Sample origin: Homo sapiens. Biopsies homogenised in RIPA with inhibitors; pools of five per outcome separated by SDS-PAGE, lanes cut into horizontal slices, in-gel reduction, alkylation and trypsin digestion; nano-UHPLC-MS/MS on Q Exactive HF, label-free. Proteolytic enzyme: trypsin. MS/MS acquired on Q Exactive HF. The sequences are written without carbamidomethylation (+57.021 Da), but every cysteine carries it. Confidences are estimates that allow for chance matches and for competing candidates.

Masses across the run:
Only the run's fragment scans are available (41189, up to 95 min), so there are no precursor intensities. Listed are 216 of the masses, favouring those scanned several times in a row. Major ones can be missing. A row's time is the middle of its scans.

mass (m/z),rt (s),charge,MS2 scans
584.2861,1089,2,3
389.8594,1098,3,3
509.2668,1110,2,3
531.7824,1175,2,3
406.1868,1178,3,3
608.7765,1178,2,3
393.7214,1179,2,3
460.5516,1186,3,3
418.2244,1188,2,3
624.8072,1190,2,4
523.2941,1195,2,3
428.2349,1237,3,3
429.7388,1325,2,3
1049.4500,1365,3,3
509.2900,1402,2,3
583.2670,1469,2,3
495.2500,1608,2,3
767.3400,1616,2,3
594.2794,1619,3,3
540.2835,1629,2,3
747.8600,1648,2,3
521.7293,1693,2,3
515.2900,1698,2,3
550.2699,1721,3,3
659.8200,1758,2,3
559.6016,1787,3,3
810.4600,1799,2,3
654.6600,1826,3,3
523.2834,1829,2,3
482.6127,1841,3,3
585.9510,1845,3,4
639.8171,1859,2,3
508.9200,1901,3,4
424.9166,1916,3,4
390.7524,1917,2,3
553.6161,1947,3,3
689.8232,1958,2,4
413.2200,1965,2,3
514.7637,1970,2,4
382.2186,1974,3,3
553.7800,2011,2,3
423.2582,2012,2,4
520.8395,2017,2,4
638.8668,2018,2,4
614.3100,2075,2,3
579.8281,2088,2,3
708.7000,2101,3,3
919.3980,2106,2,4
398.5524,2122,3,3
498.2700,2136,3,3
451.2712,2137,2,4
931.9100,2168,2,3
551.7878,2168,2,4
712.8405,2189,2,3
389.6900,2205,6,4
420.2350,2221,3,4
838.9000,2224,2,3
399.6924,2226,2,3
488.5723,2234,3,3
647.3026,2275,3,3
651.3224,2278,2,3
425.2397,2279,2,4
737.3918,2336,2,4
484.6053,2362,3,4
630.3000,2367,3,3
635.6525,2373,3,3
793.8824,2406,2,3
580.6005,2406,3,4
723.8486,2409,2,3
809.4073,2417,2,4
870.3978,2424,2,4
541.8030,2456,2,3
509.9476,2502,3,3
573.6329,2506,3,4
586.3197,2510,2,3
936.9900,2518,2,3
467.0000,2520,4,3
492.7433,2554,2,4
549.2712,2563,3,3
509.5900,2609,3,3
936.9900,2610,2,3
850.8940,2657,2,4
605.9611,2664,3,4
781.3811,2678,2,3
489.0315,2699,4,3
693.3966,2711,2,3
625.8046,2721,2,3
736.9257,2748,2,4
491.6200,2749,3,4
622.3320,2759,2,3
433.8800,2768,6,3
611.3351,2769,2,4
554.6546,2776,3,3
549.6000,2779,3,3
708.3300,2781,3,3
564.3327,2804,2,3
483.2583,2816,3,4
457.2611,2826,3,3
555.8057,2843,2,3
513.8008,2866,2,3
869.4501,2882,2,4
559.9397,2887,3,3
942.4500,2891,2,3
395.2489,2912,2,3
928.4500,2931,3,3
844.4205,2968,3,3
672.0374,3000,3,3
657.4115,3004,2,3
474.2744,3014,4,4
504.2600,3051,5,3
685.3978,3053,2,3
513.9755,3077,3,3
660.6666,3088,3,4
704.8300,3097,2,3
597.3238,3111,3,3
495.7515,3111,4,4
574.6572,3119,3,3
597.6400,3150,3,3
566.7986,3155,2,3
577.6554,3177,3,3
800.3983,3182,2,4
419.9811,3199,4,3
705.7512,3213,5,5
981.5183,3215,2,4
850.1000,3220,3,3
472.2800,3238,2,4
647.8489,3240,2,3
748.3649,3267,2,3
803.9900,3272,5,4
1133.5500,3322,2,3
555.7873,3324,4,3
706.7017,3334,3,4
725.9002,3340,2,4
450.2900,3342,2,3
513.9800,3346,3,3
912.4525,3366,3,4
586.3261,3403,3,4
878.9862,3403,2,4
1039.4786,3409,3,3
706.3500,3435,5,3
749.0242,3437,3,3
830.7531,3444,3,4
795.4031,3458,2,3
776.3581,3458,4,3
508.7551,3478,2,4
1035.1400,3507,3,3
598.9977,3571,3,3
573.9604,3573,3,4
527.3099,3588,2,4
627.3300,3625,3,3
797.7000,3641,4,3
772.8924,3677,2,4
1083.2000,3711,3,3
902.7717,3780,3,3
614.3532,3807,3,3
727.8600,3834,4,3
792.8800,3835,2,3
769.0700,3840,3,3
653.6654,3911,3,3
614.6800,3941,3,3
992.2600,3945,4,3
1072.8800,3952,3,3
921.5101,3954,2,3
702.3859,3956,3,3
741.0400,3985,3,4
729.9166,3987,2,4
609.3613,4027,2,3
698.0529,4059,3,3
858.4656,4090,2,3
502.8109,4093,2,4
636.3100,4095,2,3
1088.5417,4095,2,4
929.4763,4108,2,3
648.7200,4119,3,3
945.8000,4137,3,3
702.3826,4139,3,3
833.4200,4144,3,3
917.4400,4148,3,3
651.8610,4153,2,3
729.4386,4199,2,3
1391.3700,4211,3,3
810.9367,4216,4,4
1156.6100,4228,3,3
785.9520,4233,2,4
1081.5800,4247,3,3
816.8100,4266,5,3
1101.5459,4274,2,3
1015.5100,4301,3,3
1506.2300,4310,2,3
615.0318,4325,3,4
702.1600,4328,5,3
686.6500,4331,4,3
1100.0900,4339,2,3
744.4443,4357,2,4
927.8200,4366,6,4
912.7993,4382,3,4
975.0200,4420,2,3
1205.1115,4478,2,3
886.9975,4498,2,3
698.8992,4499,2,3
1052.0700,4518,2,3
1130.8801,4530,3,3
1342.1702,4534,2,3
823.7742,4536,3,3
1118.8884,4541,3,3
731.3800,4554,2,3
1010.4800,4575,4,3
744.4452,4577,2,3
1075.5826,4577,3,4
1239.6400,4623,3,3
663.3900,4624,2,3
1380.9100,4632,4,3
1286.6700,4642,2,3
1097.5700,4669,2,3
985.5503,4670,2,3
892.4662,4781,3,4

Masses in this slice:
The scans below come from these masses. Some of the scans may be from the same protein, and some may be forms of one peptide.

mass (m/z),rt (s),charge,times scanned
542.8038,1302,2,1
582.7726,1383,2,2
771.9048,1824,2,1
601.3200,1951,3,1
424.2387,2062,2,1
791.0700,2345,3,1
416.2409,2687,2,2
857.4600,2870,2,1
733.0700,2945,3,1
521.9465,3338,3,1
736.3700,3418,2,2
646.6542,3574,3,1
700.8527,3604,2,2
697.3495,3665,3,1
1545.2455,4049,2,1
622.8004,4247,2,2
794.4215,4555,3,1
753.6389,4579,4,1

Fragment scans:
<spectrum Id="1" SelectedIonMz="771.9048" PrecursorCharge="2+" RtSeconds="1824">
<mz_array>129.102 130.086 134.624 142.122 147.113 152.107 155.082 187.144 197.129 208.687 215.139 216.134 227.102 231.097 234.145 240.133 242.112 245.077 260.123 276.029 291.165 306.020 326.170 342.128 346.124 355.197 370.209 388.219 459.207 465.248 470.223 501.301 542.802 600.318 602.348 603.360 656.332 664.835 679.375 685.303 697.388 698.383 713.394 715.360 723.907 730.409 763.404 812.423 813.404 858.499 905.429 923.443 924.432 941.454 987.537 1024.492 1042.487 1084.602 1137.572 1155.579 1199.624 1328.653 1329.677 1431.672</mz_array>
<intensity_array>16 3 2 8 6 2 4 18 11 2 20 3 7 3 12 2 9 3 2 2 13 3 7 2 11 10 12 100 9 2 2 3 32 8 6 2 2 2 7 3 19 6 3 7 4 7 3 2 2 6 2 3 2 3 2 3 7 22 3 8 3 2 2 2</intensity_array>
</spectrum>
Assignment: LTEDPEKQTLPGSK
Confidence: confident
Source protein: Nicotinate phosphoribosyltransferase (NAPRT, Q6XQN6)
Assignments:
- 147.113: y1 +K
- 234.145: y2 +S
- 291.165: y3 +G
- 388.219: y4 +P
- 501.301: y5 +L
- 602.348: y6 +T
- 730.409: y7 +Q
- 858.499: y8 +K
- 987.537: y9 +E
- 1084.602: y10 +P
- 542.802: y10(2+)
- 1199.624: y11 +D
- 600.318: y11(2+)
- 1328.653: y12 +E
- 664.835: y12(2+)
- 715.360: y13(2+) +T
- 215.139: b2 +LT
- 459.207: b4 +ED
- 685.303: b6 +PE
- 813.404: b7 +K
- 941.454: b8 +Q
- 1042.487: b9 +T
- 1155.579: b10 +L
- 129.102: y1-18
- 130.086: y1-17
- 216.134: y2-18
- 370.209: y4-18
- 656.332: y12-17(2+)
- 197.129: b2-18
- 326.170: b3-18
- 923.443: b8-18
- 924.432: b8-17
- 1024.492: b9-18
- 1137.572: b10-18
- 187.144: a2
- 155.082: int. PG
- 227.102: int. PE
- 231.097: int. TE
- 242.112: int. PGS
- 245.077: int. ED
- 342.128: int. EDP
- 346.124: int. TED
- 355.197: int. PEK
- 470.223: int. DPEK
- 697.388: int. PEKQTL

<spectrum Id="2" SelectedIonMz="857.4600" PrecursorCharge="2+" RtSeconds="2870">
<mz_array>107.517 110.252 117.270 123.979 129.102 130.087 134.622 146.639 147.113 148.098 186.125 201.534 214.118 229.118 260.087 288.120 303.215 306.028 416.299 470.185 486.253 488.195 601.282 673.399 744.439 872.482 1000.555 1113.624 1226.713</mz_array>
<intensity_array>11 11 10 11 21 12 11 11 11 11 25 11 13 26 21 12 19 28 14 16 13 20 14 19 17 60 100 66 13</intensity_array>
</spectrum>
Assignment: LDSGDLLQQAQEIRK
Confidence: confident
Source protein: Nicotinate phosphoribosyltransferase (NAPRT, Q6XQN6)
Assignments:
- 147.113: y1 +K
- 303.215: y2 +R
- 416.299: y3 +I
- 673.399: y5 +QE
- 744.439: y6 +A
- 872.482: y7 +Q
- 1000.555: y8 +Q
- 1113.624: y9 +L
- 1226.713: y10 +L
- 229.118: b2 +LD
- 488.195: b5 +SGD
- 601.282: b6 +L
- 129.102: y1-18
- 130.087: y1-17
- 470.185: b5-18
- 260.087: int. DSG

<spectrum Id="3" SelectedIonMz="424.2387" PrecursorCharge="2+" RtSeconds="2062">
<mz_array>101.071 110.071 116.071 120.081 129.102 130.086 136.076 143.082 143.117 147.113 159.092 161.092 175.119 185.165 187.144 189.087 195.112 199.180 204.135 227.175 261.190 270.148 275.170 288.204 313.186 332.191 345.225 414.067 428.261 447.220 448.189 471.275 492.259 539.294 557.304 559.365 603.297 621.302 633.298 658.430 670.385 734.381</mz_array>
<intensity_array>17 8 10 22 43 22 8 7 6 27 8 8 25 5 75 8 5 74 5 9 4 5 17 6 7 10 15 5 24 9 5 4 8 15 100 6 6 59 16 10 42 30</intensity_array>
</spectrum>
Assignment: LLEM[+15.9949]GLR
Confidence: confident
Source protein: Nicotinate phosphoribosyltransferase (NAPRT, Q6XQN6)
Assignments:
- 175.119: y1 +R
- 288.204: y2 +L
- 345.225: y3 +G
- 492.259: y4 +M[+15.9949]
- 621.302: y5 +E
- 734.381: y6 +L
- 227.175: b2 +LL
- 428.261: y4-64
- 557.304: y5-64
- 603.297: y5-18
- 670.385: y6-64
- 199.180: a2

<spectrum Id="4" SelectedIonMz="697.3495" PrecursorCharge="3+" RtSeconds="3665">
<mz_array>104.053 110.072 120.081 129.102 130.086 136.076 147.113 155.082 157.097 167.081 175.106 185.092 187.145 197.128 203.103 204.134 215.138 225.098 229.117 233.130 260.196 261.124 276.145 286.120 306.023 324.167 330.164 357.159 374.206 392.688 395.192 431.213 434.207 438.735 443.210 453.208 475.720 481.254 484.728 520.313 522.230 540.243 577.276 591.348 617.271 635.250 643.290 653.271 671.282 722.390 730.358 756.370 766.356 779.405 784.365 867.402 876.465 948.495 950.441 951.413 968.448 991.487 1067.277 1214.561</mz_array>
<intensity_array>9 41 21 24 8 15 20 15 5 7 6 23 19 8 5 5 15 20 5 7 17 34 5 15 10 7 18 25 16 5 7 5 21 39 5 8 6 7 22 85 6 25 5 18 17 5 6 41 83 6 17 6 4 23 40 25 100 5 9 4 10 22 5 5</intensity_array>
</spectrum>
Assignment: HSVESMITTLDPGMAPYIK
Confidence: confident
Source protein: Protein PRRC1 (PRRC1, Q96M27)
Assignments:
- 147.113: y1 +K
- 260.196: y2 +I
- 520.313: y4 +PY
- 591.348: y5 +A
- 722.390: y6 +M
- 779.405: y7 +G
- 876.465: y8 +P
- 438.735: y8(2+)
- 991.487: y9 +D
- 225.098: b2 +HS
- 324.167: b3 +V
- 453.208: b4 +E
- 540.243: b5 +S
- 671.282: b6 +M
- 784.365: b7 +I
- 392.688: b7(2+)
- 443.210: b8(2+) +T
- 1214.561: b11 +TLD
- 129.102: y1-18
- 130.086: y1-17
- 522.230: b5-18
- 653.271: b6-18
- 766.356: b7-18
- 867.402: b8-18
- 434.207: b8-18(2+)
- 968.448: b9-18
- 484.728: b9-18(2+)
- 643.290: a6
- 756.370: a7
- 155.082: int. PG
- 175.106: int. TT-28
- 185.092: int. TT-18
- 187.145: int. IT-28
- 197.128: int. IT-18
- 203.103: int. TT
- 215.138: int. IT
- 229.117: int. VE
- 233.130: int. PY-28
- 261.124: int. PY
- 286.120: int. PGM
- 330.164: int. TLD
- 357.159: int. PGMA
- 374.206: int. PYI
- 431.213: int. TTLD
- 617.271: int. PGMAPY
- 104.053: immonium M
- 110.072: immonium H
- 136.076: immonium Y

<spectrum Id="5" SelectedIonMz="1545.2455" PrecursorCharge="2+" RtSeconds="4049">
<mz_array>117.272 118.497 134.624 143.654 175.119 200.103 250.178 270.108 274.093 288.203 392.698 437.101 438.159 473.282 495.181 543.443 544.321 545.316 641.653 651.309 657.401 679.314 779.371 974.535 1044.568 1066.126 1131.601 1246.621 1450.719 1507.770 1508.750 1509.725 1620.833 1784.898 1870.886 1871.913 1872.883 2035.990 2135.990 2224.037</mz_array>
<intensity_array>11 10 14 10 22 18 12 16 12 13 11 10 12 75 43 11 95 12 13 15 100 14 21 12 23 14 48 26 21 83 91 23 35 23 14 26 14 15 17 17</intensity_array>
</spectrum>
Assignment: AQGPDGGLTASTYSYLGGFDSSSNVLAGQLR
Confidence: fairly confident
Source protein: Nicotinate phosphoribosyltransferase (NAPRT, Q6XQN6)
Assignments:
- 175.119: y1 +R
- 288.203: y2 +L
- 473.282: y4 +GQ
- 544.321: y5 +A
- 657.401: y6 +L
- 1044.568: y10
- 1131.601: y11 +S
- 1246.621: y12 +D
- 1450.719: y14 +GF
- 1507.770: y15 +G
- 1620.833: y16 +L
- 1509.725: y30(2+)
- 200.103: b2 +AQ
- 679.314: b8-17
- 779.371: b9-18
- 270.108: int. GPD

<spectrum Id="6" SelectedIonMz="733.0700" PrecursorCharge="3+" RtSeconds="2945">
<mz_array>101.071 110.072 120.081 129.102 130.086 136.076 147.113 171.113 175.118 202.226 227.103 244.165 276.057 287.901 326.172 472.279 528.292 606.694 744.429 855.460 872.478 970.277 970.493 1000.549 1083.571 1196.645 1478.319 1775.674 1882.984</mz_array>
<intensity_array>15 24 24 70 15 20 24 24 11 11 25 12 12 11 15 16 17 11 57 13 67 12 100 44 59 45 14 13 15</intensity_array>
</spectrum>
Assignment: AVGVRLDSGDLLQQAQEIRK isolated at M+1
Confidence: fairly confident
Source protein: Nicotinate phosphoribosyltransferase (NAPRT, Q6XQN6)
Assignments:
- 147.113: y1 +K
- 744.429: y6
- 872.478: y7 +Q
- 1000.549: y8 +Q
- 171.113: b2 +AV
- 855.460: b9
- 970.493: b10 +D
- 1083.571: b11 +L
- 1196.645: b12 +L
- 129.102: y1-18
- 130.086: y1-17
- 101.071: immonium Q

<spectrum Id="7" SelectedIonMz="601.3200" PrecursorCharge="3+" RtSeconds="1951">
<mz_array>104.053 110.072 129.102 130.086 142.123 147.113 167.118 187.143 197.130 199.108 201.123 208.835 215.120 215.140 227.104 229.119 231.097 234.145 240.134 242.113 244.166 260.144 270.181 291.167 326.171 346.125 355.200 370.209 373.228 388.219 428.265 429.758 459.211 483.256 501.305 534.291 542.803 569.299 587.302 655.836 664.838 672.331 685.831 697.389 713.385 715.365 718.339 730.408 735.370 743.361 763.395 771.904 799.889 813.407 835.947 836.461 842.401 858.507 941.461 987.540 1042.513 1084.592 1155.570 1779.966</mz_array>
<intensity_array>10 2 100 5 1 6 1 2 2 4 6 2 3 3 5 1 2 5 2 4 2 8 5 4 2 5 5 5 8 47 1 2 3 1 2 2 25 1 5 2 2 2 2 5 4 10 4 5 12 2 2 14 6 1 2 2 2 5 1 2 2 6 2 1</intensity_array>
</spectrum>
Relative to scan 1, the neutral mass is about 259.14 Da heavier. The peaks in common include that scan's y5, y7, y8, y9, y10, y10(2+), y12(2+) and y13(2+). Shifted by that mass: that scan's b4 to 718.339 (b6 here).
Assignment: MKLTEDPEKQTLPGSK
Confidence: confident
Source protein: Nicotinate phosphoribosyltransferase (NAPRT, Q6XQN6)
Assignments:
- 147.113: y1 +K
- 234.145: y2 +S
- 291.167: y3 +G
- 388.219: y4 +P
- 501.305: y5 +L
- 730.408: y7 +QT
- 858.507: y8 +K
- 429.758: y8(2+)
- 987.540: y9 +E
- 1084.592: y10 +P
- 542.803: y10(2+)
- 664.838: y12(2+) +ED
- 715.365: y13(2+) +T
- 771.904: y14(2+) +L
- 835.947: y15(2+) +K
- 260.144: b2 +MK
- 373.228: b3 +L
- 718.339: b6 +TED
- 129.102: y1-18
- 130.086: y1-17
- 370.209: y4-18
- 713.385: y7-17
- 534.291: y10-17(2+)
- 655.836: y12-18(2+)
- 763.395: y14-17(2+)
- 187.143: int. LT-28
- 197.130: int. LT-18
- 199.108: int. PE-28
- 215.140: int. LT
- 227.104: int. PE
- 231.097: int. TE
- 242.113: int. PGS
- 346.125: int. TED
- 355.200: int. PEK
- 459.211: int. LTED
- 483.256: int. PEKQ
- 697.389: int. PEKQTL
- 104.053: immonium M

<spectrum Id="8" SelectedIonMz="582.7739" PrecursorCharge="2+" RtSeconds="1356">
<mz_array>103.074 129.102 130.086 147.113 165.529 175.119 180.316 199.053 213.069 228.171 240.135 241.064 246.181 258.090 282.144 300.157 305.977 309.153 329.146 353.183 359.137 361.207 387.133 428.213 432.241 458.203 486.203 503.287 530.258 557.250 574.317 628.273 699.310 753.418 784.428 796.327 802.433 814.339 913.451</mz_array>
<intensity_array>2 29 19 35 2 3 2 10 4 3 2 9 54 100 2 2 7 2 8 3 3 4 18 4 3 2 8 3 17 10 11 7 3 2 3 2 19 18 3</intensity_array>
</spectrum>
Assignment: none found

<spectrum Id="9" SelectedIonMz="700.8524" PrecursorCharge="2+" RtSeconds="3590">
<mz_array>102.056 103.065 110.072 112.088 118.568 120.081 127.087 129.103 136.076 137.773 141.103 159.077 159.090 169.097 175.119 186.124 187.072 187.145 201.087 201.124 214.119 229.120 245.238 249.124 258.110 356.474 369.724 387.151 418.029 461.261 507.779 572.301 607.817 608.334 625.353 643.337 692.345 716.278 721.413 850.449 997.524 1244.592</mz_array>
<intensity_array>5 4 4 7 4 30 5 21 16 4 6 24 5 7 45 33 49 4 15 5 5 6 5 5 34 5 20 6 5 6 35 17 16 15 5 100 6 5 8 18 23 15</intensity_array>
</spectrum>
Assignment: DAAEFELFFRR
Confidence: confident
Source protein: Nicotinate phosphoribosyltransferase (NAPRT, Q6XQN6)
Assignments:
- 175.119: y1 +R
- 625.353: y4 +FFR
- 369.724: y5(2+) +L
- 507.779: y7(2+) +FE
- 572.301: y8(2+) +E
- 607.817: y9(2+) +A
- 643.337: y10(2+) +A
- 187.072: b2 +DA
- 258.110: b3 +A
- 387.151: b4 +E
- 461.261: y3-17
- 608.334: y4-17
- 721.413: y5-17
- 850.449: y6-17
- 997.524: y7-17
- 159.077: a2
- 692.345: precursor-17(2+)
- 201.087: int. AE
- 102.056: immonium E
- 112.088: immonium R-17
- 120.081: immonium F

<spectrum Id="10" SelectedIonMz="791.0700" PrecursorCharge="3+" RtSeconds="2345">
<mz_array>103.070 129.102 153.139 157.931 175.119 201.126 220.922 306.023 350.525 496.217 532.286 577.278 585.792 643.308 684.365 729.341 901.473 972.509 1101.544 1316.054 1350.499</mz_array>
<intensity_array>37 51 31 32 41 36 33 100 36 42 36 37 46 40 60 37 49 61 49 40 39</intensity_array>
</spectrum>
Assignment: DRELGLKNEDVEALQQQQTR isolated at M+1
Confidence: fairly confident
Source protein: RILP-like protein 1 (RILPL1, Q5EBL4)
Assignments:
- 175.119: y1 +R
- 532.286: y4 +QQT
- 901.473: y7 +LQQ
- 972.509: y8 +A
- 1101.544: y9 +E
- 684.365: b6
- 585.792: b10(2+)
- 643.308: y5-17
- 577.278: b10-17(2+)

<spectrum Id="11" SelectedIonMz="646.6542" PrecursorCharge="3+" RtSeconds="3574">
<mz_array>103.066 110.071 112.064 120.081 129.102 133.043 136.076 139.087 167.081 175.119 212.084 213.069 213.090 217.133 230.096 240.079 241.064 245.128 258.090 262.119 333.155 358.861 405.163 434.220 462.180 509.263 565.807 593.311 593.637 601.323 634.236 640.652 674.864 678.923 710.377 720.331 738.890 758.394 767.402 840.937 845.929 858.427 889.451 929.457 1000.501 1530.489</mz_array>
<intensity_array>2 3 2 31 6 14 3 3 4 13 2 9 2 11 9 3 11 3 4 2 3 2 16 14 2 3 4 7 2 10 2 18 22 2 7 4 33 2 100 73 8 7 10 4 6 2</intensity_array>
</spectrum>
Assignment: CPFGGAFALAAGLRDCVR
Confidence: confident
Source protein: Nicotinate phosphoribosyltransferase (NAPRT, Q6XQN6)
Assignments:
- 175.119: y1 +R
- 434.220: y3 +CV
- 509.263: y9(2+)
- 565.807: y10(2+) +L
- 601.323: y11(2+) +A
- 674.864: y12(2+) +F
- 710.377: y13(2+) +A
- 738.890: y14(2+) +G
- 767.402: y15(2+) +G
- 840.937: y16(2+) +F
- 889.451: y17(2+) +P
- 593.311: y17(3+)
- 258.090: b2 +CP
- 405.163: b3 +F
- 462.180: b4 +G
- 858.427: y7-17
- 929.457: y8-17
- 1000.501: y9-17
- 758.394: y15-18(2+)
- 240.079: b2-18
- 133.043: a1
- 230.096: a2
- 640.652: precursor-18(3+)
- 217.133: int. PF-28
- 245.128: int. PF
- 262.119: int. FGG
- 333.155: int. FGGA
- 120.081: immonium F

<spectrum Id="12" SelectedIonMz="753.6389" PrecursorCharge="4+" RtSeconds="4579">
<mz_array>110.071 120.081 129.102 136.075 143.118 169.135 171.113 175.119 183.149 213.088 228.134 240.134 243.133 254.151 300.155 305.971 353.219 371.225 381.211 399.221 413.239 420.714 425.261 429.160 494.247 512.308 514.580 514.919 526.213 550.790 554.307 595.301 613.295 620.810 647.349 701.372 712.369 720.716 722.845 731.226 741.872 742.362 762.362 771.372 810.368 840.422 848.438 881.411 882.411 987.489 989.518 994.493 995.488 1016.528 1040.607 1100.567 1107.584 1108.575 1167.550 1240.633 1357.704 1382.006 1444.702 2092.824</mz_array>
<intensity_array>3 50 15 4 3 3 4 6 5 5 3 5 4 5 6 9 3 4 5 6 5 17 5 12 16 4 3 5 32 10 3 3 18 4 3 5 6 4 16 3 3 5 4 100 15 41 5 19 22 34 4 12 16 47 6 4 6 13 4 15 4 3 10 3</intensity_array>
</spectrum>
Assignment: [+42.0106]-LRDADVQFLASVLPPDTDPAFFEHLR
Confidence: leaning
Source protein: Nicotinate phosphoribosyltransferase (NAPRT, Q6XQN6), if the peptide is right
Assignments:
- 175.119: y1 +R
- 425.261: y3 +HL
- 554.307: y4 +E
- 701.372: y5 +F
- 848.438: y6 +F
- 1016.528: y8 +PA
- 1444.702: y12
- 722.845: y12(2+)
- 771.372: y13(2+) +P
- 514.580: y13(3+)
- 613.295: b5
- 712.369: b6 +V
- 840.422: b7 +Q
- 420.714: b7(2+)
- 987.489: b8 +F
- 494.247: b8(2+)
- 1100.567: b9 +L
- 550.790: b9(2+)
- 1357.704: b12 +ASV
- 762.362: y13-18(2+)
- 1240.633: b11-18
- 620.810: b11-18(2+)
- 213.088: int. PD
- 228.134: int. VQ
- 371.225: int. LASV
- 429.160: int. PDTD
- 526.213: int. PPDTD
- 110.071: immonium H
- 120.081: immonium F
- 514.919: y13(3+) isotope

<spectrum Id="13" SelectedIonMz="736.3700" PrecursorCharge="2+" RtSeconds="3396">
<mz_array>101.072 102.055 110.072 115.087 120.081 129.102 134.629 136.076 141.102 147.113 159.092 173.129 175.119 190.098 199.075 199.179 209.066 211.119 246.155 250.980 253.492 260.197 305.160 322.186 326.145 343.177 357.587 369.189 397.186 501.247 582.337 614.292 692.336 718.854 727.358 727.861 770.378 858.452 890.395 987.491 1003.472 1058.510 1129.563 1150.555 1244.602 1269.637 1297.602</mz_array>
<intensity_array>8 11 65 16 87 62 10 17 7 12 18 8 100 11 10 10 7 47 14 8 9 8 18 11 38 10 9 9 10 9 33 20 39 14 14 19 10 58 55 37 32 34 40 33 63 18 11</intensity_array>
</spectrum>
Assignment: ARDAAEFELFFR
Confidence: confident
Source protein: Nicotinate phosphoribosyltransferase (NAPRT, Q6XQN6)
Assignments:
- 175.119: y1 +R
- 322.186: y2 +F
- 582.337: y4 +LF
- 858.452: y6 +FE
- 987.491: y7 +E
- 1058.510: y8 +A
- 1129.563: y9 +A
- 1244.602: y10 +D
- 343.177: b3 +ARD
- 614.292: b6 +AAE
- 890.395: b8 +FE
- 1003.472: b9 +L
- 1150.555: b10 +F
- 1297.602: b11 +F
- 305.160: y2-17
- 692.336: y11-17(2+)
- 211.119: b2-17
- 326.145: b3-17
- 397.186: b4-17
- 727.358: precursor-18(2+)
- 727.861: precursor-17(2+)
- 102.055: immonium E
- 120.081: immonium F

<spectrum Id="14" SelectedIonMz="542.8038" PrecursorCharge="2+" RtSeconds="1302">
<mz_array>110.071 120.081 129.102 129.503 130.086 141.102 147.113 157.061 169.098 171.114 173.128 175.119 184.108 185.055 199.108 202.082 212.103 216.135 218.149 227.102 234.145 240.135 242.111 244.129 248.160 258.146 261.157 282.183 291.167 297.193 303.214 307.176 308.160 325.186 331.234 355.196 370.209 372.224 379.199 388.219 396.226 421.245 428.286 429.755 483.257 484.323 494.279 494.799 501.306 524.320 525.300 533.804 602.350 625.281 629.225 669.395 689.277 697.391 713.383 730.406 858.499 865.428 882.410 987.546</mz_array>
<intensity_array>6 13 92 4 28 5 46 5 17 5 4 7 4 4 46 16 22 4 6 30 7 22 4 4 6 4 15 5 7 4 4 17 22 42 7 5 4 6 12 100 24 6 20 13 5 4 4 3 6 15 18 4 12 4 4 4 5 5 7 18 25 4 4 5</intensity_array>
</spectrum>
Relative to scan 1, this peptide measures about 458.20 Da lighter. Shared peaks include scan 1's y2, y3, y4, y5, y6, y7, y8 and y9. Shifted by that mass: scan 1's b6 to 227.102 (b2 here), b7 to 355.196 (b3 here), b8 to 483.257 (b4 here), b10 to 697.391 (b6 here).
Assignment: PEKQTLPGSK
Confidence: confident
Source protein: Nicotinate phosphoribosyltransferase (NAPRT, Q6XQN6)
Assignments:
- 147.113: y1 +K
- 234.145: y2 +S
- 291.167: y3 +G
- 388.219: y4 +P
- 501.306: y5 +L
- 602.350: y6 +T
- 730.406: y7 +Q
- 858.499: y8 +K
- 429.755: y8(2+)
- 987.546: y9 +E
- 494.279: y9(2+)
- 227.102: b2 +PE
- 355.196: b3 +K
- 483.257: b4 +Q
- 697.391: b6 +TL
- 129.102: y1-18
- 130.086: y1-17
- 216.135: y2-18
- 370.209: y4-18
- 713.383: y7-17
- 421.245: y8-17(2+)
- 199.108: a2
- 669.395: a6
- 533.804: precursor-18(2+)
- 240.135: int. EK-18
- 242.111: int. PGS
- 258.146: int. EK

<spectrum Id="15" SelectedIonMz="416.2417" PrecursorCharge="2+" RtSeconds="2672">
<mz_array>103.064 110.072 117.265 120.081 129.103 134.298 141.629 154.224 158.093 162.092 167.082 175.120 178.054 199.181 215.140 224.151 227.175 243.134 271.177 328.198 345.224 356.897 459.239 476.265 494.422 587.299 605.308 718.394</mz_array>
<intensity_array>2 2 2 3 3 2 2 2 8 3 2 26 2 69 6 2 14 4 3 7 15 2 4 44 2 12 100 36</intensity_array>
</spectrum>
Compared with scan 3, this peptide measures about 15.99 Da lighter. Recurring here: that scan's b2, y1 and y3. Moved by the same mass: scan 3's y4 to 476.265, y5 to 605.308, y6 to 718.394.
Assignment: LLEMGLR
Confidence: confident
Source protein: Nicotinate phosphoribosyltransferase (NAPRT, Q6XQN6)
Assignments:
- 175.120: y1 +R
- 345.224: y3 +GL
- 476.265: y4 +M
- 605.308: y5 +E
- 718.394: y6 +L
- 227.175: b2 +LL
- 158.093: y1-17
- 271.177: y2-17
- 328.198: y3-17
- 459.239: y4-17
- 587.299: y5-18
- 199.181: a2
- 215.140: int. LE-28
- 243.134: int. LE

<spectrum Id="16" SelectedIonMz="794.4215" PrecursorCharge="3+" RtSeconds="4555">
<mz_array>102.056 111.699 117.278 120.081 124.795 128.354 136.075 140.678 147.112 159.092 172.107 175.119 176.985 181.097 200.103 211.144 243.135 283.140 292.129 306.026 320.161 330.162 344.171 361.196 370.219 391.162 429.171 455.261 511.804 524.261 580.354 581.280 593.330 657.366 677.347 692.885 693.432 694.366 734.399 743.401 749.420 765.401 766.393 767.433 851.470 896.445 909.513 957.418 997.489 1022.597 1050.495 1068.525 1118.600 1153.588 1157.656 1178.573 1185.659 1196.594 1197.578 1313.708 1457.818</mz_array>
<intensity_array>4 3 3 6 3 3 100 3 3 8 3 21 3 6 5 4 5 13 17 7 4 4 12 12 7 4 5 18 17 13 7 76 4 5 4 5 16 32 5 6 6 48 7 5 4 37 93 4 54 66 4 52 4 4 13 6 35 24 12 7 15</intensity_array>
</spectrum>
Assignment: AAARPLLTDLYQATMALGYWR
Confidence: confident
Source protein: Nicotinate phosphoribosyltransferase (NAPRT, Q6XQN6)
Assignments:
- 175.119: y1 +R
- 361.196: y2 +W
- 524.261: y3 +Y
- 581.280: y4 +G
- 694.366: y5 +L
- 765.401: y6 +A
- 896.445: y7 +M
- 997.489: y8 +T
- 1068.525: y9 +A
- 1196.594: y10 +Q
- 370.219: b4
- 580.354: b6 +PL
- 693.432: b7 +L
- 909.513: b9 +TD
- 455.261: b9(2+)
- 1022.597: b10 +L
- 511.804: b10(2+)
- 1185.659: b11 +Y
- 593.330: b11(2+)
- 1313.708: b12 +Q
- 657.366: b12(2+)
- 692.885: b13(2+) +A
- 743.401: b14(2+) +T
- 344.171: y2-17
- 677.347: y5-17
- 1178.573: y10-18
- 734.399: b14-18(2+)
- 172.107: int. QA-28
- 200.103: int. QA
- 211.144: int. PL
- 292.129: int. YQ
- 330.162: int. LTD
- 136.075: immonium Y
- 159.092: immonium W

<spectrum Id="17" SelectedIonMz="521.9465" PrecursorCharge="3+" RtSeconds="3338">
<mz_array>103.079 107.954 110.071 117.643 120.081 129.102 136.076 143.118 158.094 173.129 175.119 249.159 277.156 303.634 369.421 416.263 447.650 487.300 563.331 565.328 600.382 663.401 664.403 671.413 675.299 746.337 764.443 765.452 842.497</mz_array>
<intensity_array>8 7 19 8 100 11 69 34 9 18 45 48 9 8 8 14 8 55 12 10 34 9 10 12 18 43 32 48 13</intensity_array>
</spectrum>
Assignment: RCPFGGAFALAAGLR
Confidence: confident
Source protein: Nicotinate phosphoribosyltransferase (NAPRT, Q6XQN6)
Assignments:
- 175.119: y1 +R
- 416.263: y4 +AGL
- 487.300: y5 +A
- 600.382: y6 +L
- 671.413: y7 +A
- 675.299: b6
- 746.337: b7 +A
- 158.094: y1-17
- 120.081: immonium F

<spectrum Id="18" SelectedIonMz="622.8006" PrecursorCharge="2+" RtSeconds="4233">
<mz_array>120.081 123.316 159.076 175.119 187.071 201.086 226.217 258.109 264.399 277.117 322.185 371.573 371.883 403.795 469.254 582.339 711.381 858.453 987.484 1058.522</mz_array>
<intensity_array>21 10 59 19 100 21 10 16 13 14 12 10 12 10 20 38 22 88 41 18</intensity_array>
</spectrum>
Relative to scan 9, this peptide measures about 156.10 Da lighter. Shared peaks include scan 9's b2, b3 and y1. Shifted by that mass: that scan's y4 to 469.254 (y3 here).
Assignment: DAAEFELFFR
Confidence: confident
Source protein: Nicotinate phosphoribosyltransferase (NAPRT, Q6XQN6)
Assignments:
- 175.119: y1 +R
- 322.185: y2 +F
- 469.254: y3 +F
- 582.339: y4 +L
- 711.381: y5 +E
- 858.453: y6 +F
- 987.484: y7 +E
- 1058.522: y8 +A
- 187.071: b2 +DA
- 258.109: b3 +A
- 159.076: a2
- 201.086: int. AE
- 277.117: int. EF
- 120.081: immonium F

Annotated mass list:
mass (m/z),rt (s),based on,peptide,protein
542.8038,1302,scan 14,PEKQTLPGSK,NAPRT
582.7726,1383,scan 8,unlabelled,-
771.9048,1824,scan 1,LTEDPEKQTLPGSK,NAPRT
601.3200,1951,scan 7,MKLTEDPEKQTLPGSK,NAPRT
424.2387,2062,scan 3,LLEM[+15.9949]GLR,NAPRT
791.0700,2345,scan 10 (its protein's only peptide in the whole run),DRELGLKNEDVEALQQQQTR isolated at M+1,RILPL1 (rests on one peptide)
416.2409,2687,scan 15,LLEMGLR,NAPRT
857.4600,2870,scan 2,LDSGDLLQQAQEIRK,NAPRT
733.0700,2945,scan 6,AVGVRLDSGDLLQQAQEIRK isolated at M+1,NAPRT
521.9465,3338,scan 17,RCPFGGAFALAAGLR,NAPRT
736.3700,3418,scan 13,ARDAAEFELFFR,NAPRT
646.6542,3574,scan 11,CPFGGAFALAAGLRDCVR,NAPRT
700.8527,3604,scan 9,DAAEFELFFRR,NAPRT
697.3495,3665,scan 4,HSVESMITTLDPGMAPYIK,PRRC1
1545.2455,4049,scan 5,AQGPDGGLTASTYSYLGGFDSSSNVLAGQLR,NAPRT
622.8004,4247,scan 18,DAAEFELFFR,NAPRT
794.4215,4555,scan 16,AAARPLLTDLYQATMALGYWR,NAPRT
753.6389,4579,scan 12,[+42.0106]-LRDADVQFLASVLPPDTDPAFFEHLR (uncertain),"NAPRT, if the peptide is right"

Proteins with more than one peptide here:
- Scans 1, 2, 3, 5, 6, 7, 9, 11, 13, 14, 15, 16, 17 and 18: 13 peptides of Nicotinate phosphoribosyltransferase (NAPRT, Q6XQN6). These scans cover residues 11-31, 35-65, 165-171, 173-203, 314-333 and 406-421 of its 538 residues. Scan 12 may belong here too.